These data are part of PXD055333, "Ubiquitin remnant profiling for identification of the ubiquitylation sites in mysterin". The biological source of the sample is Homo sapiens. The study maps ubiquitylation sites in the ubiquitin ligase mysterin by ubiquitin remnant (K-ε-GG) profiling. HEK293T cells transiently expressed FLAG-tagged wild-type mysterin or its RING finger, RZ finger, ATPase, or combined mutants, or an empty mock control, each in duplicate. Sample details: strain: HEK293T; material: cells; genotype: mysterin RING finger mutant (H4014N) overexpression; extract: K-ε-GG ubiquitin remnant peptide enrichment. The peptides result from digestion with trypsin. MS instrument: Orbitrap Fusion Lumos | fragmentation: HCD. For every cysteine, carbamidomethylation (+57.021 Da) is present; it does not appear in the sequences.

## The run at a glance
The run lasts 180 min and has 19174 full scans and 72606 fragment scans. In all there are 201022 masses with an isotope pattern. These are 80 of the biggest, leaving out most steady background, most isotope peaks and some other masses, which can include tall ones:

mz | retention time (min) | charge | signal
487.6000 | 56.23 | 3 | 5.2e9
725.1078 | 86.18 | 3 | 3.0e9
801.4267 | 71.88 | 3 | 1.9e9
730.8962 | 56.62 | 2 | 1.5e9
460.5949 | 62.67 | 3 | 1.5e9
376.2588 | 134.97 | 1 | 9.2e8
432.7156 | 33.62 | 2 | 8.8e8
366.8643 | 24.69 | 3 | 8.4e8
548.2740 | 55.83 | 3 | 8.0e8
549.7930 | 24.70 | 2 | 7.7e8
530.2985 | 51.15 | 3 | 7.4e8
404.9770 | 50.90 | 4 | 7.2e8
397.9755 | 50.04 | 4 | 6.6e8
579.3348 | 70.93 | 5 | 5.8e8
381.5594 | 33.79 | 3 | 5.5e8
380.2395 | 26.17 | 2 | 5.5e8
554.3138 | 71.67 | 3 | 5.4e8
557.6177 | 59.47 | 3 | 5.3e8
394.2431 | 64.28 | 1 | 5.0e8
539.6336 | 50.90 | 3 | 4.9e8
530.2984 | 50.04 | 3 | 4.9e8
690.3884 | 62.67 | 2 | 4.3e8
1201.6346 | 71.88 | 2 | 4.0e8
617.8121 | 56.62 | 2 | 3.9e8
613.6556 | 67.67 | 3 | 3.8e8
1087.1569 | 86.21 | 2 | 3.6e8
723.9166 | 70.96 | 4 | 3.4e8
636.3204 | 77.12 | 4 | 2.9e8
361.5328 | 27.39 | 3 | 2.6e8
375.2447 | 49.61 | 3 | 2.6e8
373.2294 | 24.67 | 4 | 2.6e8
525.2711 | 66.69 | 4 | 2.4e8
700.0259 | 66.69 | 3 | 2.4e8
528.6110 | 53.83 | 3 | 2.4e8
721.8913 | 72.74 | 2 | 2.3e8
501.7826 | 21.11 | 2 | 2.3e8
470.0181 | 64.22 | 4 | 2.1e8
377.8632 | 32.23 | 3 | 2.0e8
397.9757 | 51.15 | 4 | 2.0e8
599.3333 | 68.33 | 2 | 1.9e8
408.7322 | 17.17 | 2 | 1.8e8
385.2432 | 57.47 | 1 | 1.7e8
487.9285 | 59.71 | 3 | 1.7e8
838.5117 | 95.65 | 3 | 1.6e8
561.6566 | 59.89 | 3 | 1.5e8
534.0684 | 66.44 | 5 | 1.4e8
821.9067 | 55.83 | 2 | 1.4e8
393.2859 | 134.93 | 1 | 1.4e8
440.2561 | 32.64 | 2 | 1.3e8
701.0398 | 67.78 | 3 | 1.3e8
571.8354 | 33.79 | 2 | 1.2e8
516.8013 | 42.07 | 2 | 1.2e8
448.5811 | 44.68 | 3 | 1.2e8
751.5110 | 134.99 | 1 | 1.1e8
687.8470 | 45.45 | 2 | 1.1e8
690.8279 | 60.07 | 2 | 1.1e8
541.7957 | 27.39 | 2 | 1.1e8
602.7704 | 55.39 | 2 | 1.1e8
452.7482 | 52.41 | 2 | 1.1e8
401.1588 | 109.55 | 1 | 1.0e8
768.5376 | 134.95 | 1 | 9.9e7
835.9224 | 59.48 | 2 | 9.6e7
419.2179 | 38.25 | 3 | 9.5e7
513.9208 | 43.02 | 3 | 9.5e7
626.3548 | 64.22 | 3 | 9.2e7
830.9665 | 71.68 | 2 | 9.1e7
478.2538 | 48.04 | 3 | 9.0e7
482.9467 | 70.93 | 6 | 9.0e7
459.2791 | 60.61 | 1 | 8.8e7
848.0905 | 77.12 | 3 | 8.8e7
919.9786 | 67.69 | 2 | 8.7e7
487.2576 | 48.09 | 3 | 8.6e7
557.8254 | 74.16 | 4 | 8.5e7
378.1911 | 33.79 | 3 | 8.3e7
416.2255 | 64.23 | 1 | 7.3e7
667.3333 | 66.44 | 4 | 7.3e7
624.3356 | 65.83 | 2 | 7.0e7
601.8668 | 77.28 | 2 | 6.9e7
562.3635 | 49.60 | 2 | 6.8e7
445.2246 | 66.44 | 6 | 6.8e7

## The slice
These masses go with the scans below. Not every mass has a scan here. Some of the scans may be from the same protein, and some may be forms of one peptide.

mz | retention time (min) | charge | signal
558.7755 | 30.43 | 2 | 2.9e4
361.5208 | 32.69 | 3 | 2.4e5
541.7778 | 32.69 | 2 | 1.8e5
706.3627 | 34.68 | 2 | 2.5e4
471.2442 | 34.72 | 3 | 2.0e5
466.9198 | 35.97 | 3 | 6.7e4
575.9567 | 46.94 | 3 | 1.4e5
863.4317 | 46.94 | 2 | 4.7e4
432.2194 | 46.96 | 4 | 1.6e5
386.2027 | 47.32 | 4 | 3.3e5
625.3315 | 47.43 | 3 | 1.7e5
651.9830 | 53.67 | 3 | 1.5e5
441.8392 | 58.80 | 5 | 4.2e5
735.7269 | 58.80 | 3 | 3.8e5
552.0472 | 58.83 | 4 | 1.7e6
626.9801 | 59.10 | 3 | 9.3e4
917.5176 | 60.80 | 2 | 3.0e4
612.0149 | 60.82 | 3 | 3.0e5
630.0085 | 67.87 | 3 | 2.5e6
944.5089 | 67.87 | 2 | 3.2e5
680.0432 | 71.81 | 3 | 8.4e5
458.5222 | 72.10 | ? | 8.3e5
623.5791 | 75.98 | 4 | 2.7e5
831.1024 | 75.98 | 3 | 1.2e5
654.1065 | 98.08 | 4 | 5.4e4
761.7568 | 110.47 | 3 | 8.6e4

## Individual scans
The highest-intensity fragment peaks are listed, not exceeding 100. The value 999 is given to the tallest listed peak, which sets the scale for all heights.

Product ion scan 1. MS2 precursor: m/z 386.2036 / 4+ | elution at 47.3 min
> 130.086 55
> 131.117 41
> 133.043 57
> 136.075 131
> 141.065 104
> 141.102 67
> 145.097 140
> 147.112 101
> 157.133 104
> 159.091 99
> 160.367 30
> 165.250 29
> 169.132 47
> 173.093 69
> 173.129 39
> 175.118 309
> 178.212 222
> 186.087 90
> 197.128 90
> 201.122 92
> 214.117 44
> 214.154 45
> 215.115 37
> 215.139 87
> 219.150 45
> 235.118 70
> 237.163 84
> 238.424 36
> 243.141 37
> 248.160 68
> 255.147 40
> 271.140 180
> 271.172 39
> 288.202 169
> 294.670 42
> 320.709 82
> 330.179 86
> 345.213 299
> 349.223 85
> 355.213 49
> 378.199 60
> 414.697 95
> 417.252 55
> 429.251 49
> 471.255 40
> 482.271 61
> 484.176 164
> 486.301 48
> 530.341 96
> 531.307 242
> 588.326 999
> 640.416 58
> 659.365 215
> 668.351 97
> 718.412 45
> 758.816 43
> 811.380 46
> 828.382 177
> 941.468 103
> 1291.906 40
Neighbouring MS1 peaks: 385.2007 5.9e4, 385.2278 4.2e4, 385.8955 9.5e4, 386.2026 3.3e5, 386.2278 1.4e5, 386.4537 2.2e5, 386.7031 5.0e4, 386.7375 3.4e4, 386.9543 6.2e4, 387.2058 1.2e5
Explained peaks: 147.112 is y1, 248.160 is y2, 345.213 is y3, 482.271 is y4, 668.351 is y5, 828.382 is y6, 414.697 is y6(2+), 941.468 is y7, 330.179 is b2, 429.251 is b3, 130.086 is y1-NH3, 484.176 is internal CWH, 133.043 is imm C(cam), 159.091 is imm W
Ranked matches:
1. SK[+114.0429]VTALCWHPTK, 0.99
Source protein: Gem-associated protein 5 (GEMIN5, Q8TEQ6)

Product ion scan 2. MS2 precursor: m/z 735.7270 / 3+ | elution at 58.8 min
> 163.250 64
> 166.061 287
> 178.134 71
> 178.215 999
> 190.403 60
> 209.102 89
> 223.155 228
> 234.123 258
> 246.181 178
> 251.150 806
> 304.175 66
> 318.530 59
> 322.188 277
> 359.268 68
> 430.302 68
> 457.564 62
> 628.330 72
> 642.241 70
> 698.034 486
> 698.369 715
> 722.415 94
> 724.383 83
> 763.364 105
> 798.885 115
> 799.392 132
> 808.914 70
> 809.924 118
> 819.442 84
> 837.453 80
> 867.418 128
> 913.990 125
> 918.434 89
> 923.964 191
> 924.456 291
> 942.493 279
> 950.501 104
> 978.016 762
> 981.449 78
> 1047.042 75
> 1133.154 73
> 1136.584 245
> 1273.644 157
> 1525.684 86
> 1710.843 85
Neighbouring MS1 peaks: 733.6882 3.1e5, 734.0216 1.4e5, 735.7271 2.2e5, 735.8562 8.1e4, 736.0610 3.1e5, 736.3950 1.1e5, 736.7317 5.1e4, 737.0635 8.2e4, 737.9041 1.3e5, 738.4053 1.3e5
Explained peaks: 246.181 is y2, 359.268 is y3, 430.302 is y4, 722.415 is y6, 1136.584 is y10, 1273.644 is y11, 808.914 is y13(2+), 913.990 is y15(2+), 942.493 is y16(2+), 978.016 is y17(2+), 698.034 is y18(3+), 251.150 is b2, 322.188 is b3, 628.330 is b11(2+), 923.964 is b16(2+), 304.175 is b3-H2O, 223.155 is a2, 209.102 is internal HA, 698.369 is y18(3+) 13C
Ranked matches:
1. IHAGPITK[+114.0429]HGEIDYEAIVK, 0.99
Source protein: 26S proteasome regulatory subunit 10B (PSMC6, P62333)

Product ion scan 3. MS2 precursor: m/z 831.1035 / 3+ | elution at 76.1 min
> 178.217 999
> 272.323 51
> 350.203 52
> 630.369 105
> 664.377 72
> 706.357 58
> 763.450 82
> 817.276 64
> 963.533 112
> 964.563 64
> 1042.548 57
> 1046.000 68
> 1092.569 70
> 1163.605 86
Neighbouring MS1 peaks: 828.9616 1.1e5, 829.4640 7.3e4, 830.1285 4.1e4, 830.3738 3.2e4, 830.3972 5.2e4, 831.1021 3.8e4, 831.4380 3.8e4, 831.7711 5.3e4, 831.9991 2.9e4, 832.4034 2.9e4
Explained peaks: 630.369 is y4, 963.533 is y7, 1092.569 is y8, 1163.605 is y9, 664.377 is b7, 763.450 is b8
Ranked matches:
1. GTHGVIVVYDVTSAESFVNVK[+114.0429]R, 0.90
Source protein: Ras-related protein Rab-35 (RAB35, Q15286)

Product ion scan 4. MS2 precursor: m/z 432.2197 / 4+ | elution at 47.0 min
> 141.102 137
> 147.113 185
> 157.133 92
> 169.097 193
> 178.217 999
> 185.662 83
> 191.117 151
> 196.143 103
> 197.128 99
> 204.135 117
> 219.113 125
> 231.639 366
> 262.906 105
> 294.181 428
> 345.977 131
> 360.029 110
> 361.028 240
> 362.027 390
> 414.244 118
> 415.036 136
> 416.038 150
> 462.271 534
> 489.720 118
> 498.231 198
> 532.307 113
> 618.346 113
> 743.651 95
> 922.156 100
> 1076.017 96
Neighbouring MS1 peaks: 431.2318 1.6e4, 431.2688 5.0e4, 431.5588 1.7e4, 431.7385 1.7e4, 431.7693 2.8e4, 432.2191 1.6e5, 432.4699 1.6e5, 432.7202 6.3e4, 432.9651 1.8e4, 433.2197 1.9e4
Explained peaks: 147.113 is y1, 294.181 is y2, 462.271 is y4, 231.639 is y4(2+), 498.231 is b8(2+), 489.720 is b8-NH3(2+)
Ranked matches:
1. DK[+114.0429]LGDHQSPATPAFK, 0.90
Source protein: Gem-associated protein 5 (GEMIN5, Q8TEQ6)

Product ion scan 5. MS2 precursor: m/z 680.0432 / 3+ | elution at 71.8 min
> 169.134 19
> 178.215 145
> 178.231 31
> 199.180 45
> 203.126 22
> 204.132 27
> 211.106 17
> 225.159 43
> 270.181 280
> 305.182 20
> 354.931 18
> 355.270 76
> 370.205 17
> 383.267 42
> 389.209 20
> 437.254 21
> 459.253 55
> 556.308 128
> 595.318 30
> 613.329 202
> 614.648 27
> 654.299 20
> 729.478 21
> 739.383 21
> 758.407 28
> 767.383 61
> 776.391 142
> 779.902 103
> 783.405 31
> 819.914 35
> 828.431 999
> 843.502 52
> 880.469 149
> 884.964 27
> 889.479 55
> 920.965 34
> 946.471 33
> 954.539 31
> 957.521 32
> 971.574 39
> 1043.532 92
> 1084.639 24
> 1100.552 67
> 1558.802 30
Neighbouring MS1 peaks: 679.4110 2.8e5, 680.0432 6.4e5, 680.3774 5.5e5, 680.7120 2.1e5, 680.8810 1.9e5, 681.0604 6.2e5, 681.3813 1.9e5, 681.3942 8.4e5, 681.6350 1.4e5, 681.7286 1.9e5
Explained peaks: 204.132 is y2, 305.182 is y3, 459.253 is y5, 556.308 is y6, 613.329 is y7, 776.391 is y8, 889.479 is y9, 1558.802 is y14, 779.902 is y14(2+), 828.431 is y15(2+), 884.964 is y16(2+), 270.181 is b3, 383.267 is b4, 595.318 is y7-H2O, 819.914 is y15-NH3(2+), 355.270 is a4, 654.299 is internal PPK[+114.0429]GC, 767.383 is internal PPK[+114.0429]GCL
Ranked matches:
1. VGIIPPK[+114.0429]GCLLYGPPGTGK, 0.99
Source protein: 26S proteasome regulatory subunit 10B (PSMC6, P62333)

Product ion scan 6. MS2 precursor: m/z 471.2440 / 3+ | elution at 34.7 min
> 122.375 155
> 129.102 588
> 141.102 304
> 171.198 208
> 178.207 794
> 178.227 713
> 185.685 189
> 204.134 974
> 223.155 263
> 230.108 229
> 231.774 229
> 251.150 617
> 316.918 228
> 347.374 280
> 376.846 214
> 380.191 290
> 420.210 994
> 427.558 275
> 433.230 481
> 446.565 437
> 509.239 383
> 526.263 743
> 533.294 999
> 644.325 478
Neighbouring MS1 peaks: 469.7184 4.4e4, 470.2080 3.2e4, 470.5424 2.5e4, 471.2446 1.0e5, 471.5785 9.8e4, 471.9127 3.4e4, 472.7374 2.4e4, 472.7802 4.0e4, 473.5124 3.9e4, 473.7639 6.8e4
Explained peaks: 204.134 is y2, 420.210 is y4, 533.294 is y5, 251.150 is b2, 380.191 is b3, 509.239 is b4, 129.102 is y1-H2O, 644.325 is y6-NH3, 223.155 is a2
Ranked matches:
1. HLEEK[+114.0429]QLSEGK, 0.99
Source protein: Gem-associated protein 5 (GEMIN5, Q8TEQ6)

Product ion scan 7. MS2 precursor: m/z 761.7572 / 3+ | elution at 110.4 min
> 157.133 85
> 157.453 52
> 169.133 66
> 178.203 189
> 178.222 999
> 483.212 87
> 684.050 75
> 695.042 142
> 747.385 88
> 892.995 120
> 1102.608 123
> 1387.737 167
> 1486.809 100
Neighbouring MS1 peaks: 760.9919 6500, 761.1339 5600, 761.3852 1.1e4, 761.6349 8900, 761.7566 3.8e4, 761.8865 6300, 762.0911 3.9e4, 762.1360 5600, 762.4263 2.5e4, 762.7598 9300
Explained peaks: 747.385 is y6, 1102.608 is y8, 1387.737 is y11, 1486.809 is y12, 892.995 is y15(2+), 157.133 is a2
Ranked matches:
1. ALQSVGQIVGEVLK[+114.0429]QLTEEK, 0.90
Source protein: 26S proteasome regulatory subunit 10B (PSMC6, P62333)

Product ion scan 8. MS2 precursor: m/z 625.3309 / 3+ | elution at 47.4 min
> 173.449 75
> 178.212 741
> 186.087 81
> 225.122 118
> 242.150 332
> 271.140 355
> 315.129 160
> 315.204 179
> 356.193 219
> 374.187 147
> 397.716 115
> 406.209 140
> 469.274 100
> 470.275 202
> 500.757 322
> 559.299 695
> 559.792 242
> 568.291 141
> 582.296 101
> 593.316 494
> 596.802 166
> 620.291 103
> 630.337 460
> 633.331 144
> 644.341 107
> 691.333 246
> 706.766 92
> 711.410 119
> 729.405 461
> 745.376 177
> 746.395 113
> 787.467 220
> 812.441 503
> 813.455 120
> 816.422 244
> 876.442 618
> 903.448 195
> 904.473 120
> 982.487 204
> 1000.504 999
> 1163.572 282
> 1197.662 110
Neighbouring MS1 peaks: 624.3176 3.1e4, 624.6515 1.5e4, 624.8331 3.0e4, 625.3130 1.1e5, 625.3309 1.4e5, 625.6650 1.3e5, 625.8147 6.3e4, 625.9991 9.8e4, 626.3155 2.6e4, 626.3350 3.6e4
Explained peaks: 315.204 is y3, 644.341 is y6, 745.376 is y7, 816.422 is y8, 903.448 is y9, 1000.504 is y10, 500.757 is y10(2+), 1163.572 is y11, 582.296 is y11(2+), 242.150 is b2, 356.193 is b3, 469.274 is b4, 711.410 is b5, 982.487 is y10-H2O, 225.122 is b2-NH3, 470.275 is internal NIK[+114.0429]
Ranked matches:
1. LQNIK[+114.0429]YPSATNNTPAK, 0.99
Source protein: Gem-associated protein 5 (GEMIN5, Q8TEQ6)

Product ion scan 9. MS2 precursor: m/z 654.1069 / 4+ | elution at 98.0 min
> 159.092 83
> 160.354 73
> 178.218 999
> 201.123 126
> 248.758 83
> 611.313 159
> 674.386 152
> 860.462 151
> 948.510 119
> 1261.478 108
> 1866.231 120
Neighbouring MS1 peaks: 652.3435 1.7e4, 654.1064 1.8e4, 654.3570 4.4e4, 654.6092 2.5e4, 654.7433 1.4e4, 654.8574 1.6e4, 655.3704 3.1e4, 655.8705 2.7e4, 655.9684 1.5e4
Explained peaks: 674.386 is y6, 860.462 is y7, 611.313 is b5, 159.092 is imm W
Ranked matches:
1. LRPEDPVLK[+114.0429]DLYLSWGTVLER, 0.60
Source protein: Gem-associated protein 5 (GEMIN5, Q8TEQ6), if the peptide is right

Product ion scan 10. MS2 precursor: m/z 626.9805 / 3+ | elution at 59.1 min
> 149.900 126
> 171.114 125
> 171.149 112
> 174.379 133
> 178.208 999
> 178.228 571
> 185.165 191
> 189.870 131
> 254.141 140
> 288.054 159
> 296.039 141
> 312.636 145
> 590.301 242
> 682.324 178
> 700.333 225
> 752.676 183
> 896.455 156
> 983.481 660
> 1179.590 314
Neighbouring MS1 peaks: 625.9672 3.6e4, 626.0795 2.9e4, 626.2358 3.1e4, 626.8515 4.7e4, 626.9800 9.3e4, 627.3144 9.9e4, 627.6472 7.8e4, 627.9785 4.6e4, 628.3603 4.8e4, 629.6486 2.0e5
Explained peaks: 1179.590 is y10, 590.301 is y10(2+), 700.333 is b6, 896.455 is b8, 983.481 is b9, 682.324 is b6-H2O
Ranked matches:
1. EPVICTPVSSGFEK[+114.0429]SK, 0.55
Source protein: Gem-associated protein 5 (GEMIN5, Q8TEQ6), if the peptide is right

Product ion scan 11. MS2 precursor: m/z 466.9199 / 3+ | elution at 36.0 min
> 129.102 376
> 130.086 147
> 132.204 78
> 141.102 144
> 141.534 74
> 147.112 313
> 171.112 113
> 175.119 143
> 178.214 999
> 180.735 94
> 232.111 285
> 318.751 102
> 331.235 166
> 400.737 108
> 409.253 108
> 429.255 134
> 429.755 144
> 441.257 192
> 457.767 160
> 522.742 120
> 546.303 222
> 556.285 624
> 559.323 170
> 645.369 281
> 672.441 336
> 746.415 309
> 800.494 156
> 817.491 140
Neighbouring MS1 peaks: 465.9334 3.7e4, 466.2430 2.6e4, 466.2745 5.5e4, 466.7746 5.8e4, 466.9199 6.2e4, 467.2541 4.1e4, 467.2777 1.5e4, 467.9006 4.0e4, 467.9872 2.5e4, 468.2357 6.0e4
Explained peaks: 175.119 is y1, 546.303 is y3, 645.369 is y4, 746.415 is y5, 441.257 is b5, 556.285 is b6
Ranked matches:
1. RGGGIDPTVK[+114.0429]ER, 0.99
Source protein: Gem-associated protein 5 (GEMIN5, Q8TEQ6)

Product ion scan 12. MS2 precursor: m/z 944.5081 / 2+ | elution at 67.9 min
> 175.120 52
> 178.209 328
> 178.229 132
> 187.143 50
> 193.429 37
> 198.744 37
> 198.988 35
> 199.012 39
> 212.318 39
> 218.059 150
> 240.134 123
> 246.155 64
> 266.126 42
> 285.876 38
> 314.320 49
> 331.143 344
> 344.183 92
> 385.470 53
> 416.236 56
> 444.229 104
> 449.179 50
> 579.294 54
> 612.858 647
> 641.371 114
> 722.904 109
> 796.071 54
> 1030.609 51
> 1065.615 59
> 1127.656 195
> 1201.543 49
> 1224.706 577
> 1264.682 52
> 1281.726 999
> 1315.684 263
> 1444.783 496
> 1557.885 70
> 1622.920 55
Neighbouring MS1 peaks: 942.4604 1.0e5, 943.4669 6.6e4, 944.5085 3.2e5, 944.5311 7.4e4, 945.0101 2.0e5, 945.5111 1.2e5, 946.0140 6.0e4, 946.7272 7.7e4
Explained peaks: 175.120 is y1, 246.155 is y2, 1030.609 is y9, 1127.656 is y10, 1224.706 is y11, 612.858 is y11(2+), 1281.726 is y12, 641.371 is y12(2+), 1444.783 is y13, 722.904 is y13(2+), 1557.885 is y14, 218.059 is b2, 331.143 is b3, 444.229 is b4, 1264.682 is y12-NH3, 416.236 is a4
Ranked matches:
1. GCLLYGPPGTGK[+114.0429]TLLAR, 0.99
Source protein: 26S proteasome regulatory subunit 10B (PSMC6, P62333)

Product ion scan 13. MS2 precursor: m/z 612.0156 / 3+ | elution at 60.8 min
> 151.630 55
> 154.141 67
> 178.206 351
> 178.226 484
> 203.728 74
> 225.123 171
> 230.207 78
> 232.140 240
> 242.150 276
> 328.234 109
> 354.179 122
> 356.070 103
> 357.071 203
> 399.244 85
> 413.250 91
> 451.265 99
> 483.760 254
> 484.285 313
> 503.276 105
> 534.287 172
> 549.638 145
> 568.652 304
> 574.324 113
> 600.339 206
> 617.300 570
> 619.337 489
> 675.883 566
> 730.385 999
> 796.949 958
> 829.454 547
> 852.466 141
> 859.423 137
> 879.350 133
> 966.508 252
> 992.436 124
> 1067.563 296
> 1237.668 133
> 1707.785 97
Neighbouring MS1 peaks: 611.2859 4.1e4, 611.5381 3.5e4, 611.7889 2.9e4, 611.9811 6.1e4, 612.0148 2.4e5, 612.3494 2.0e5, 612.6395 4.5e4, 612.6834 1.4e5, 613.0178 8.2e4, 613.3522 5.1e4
Explained peaks: 232.140 is y2, 617.300 is y6, 730.385 is y7, 829.454 is y8, 966.508 is y9, 483.760 is y9(2+), 1067.563 is y10, 534.287 is y10(2+), 1237.668 is y12, 619.337 is y12(2+), 675.883 is y13(2+), 796.949 is y14(2+), 574.324 is y15(3+), 242.150 is b2, 484.285 is b3, 852.466 is y15-NH3(2+), 225.123 is b2-NH3, 413.250 is internal K[+114.0429]LG, 451.265 is internal ITHV
Ranked matches:
1. LQK[+114.0429]LGITHVLNAAEGR, 0.99
Source protein: Dual specificity protein phosphatase 3 (DUSP3, P51452)

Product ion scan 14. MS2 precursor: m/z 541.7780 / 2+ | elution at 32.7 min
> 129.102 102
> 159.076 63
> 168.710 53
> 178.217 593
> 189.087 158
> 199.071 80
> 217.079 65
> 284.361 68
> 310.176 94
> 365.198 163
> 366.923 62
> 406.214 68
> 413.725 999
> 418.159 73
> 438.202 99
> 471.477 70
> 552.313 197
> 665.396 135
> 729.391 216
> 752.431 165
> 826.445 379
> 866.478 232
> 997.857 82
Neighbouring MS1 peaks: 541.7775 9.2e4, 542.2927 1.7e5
Explained peaks: 310.176 is y2, 552.313 is y3, 665.396 is y4, 752.431 is y5, 866.478 is y6, 217.079 is b2, 418.159 is b4, 129.102 is y1-H2O, 199.071 is b2-H2O, 189.087 is a2
Ranked matches:
1. DTNSIK[+114.0429]YK, 0.99
Source protein: Gem-associated protein 5 (GEMIN5, Q8TEQ6)

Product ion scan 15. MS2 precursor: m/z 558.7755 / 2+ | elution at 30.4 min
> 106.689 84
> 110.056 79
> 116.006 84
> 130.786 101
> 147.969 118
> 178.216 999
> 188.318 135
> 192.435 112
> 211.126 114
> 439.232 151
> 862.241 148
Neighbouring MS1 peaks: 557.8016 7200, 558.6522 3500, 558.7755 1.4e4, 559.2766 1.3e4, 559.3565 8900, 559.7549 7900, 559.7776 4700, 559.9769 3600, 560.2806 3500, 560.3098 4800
Explained peaks: 439.232 is y3
Ranked matches:
1. YGNTK[+114.0429]TYR, 0.45
Source protein: Gem-associated protein 5 (GEMIN5, Q8TEQ6), if the peptide is right

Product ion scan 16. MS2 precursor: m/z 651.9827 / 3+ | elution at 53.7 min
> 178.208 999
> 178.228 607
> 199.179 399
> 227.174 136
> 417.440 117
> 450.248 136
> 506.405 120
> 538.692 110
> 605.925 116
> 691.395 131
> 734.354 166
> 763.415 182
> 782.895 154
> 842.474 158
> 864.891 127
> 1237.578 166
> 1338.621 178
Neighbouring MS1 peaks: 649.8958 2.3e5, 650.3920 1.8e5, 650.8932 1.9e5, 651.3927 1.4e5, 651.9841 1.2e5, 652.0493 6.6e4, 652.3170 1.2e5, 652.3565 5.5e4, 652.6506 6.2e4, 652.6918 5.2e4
Explained peaks: 450.248 is y4, 763.415 is y6, 1237.578 is y10, 1338.621 is y11, 227.174 is b2, 199.179 is a2
Ranked matches:
1. IICTGATSEEEAK[+114.0429]FGAR, 0.90
Source protein: TATA box-binding protein-like 1 (TBPL1, P62380)

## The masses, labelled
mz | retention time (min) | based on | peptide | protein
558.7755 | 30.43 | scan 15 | YGNTK[+114.0429]TYR (only a guess) | GEMIN5, if the peptide is right
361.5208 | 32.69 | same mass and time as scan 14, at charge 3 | DTNSIK[+114.0429]YK | GEMIN5
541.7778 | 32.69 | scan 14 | DTNSIK[+114.0429]YK | GEMIN5
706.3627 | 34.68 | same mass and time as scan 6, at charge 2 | HLEEK[+114.0429]QLSEGK | GEMIN5
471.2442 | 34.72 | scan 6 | HLEEK[+114.0429]QLSEGK | GEMIN5
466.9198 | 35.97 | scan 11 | RGGGIDPTVK[+114.0429]ER | GEMIN5
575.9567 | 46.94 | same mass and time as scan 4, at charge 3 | DK[+114.0429]LGDHQSPATPAFK | GEMIN5
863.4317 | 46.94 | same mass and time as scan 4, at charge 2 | DK[+114.0429]LGDHQSPATPAFK | GEMIN5
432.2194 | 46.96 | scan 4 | DK[+114.0429]LGDHQSPATPAFK | GEMIN5
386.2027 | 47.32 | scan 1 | SK[+114.0429]VTALCWHPTK | GEMIN5
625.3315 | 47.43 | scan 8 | LQNIK[+114.0429]YPSATNNTPAK | GEMIN5
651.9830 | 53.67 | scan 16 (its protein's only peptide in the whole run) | IICTGATSEEEAK[+114.0429]FGAR | TBPL1 (rests on one peptide)
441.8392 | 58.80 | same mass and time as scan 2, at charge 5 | IHAGPITK[+114.0429]HGEIDYEAIVK | PSMC6
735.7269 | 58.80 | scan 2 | IHAGPITK[+114.0429]HGEIDYEAIVK | PSMC6
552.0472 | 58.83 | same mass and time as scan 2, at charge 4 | IHAGPITK[+114.0429]HGEIDYEAIVK | PSMC6
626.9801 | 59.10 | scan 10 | EPVICTPVSSGFEK[+114.0429]SK (uncertain) | GEMIN5, if the peptide is right
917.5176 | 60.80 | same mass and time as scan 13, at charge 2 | LQK[+114.0429]LGITHVLNAAEGR | DUSP3
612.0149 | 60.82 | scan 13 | LQK[+114.0429]LGITHVLNAAEGR | DUSP3
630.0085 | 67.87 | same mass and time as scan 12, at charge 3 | GCLLYGPPGTGK[+114.0429]TLLAR | PSMC6
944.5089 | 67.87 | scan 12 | GCLLYGPPGTGK[+114.0429]TLLAR | PSMC6
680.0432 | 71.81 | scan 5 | VGIIPPK[+114.0429]GCLLYGPPGTGK | PSMC6
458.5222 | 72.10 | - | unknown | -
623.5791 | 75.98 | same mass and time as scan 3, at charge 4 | GTHGVIVVYDVTSAESFVNVK[+114.0429]R | RAB35
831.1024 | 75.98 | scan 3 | GTHGVIVVYDVTSAESFVNVK[+114.0429]R | RAB35
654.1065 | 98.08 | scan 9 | LRPEDPVLK[+114.0429]DLYLSWGTVLER (uncertain) | GEMIN5, if the peptide is right
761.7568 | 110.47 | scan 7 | ALQSVGQIVGEVLK[+114.0429]QLTEEK | PSMC6

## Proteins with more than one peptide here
- Scans 1, 4, 6, 8, 11 and 14: 6 peptides of Gem-associated protein 5 (GEMIN5, Q8TEQ6). These scans cover residues 273-284, 427-438, 528-535, 1130-1140, 1183-1198 and 1260-1274 of its 1508 residues. Scans 9, 10 and 15 may belong here too.
- Scans 2, 5, 7 and 12: 4 peptides of 26S proteasome regulatory subunit 10B (PSMC6, P62333). These scans cover residues 49-68, 162-185 and 315-333 of its 389 residues.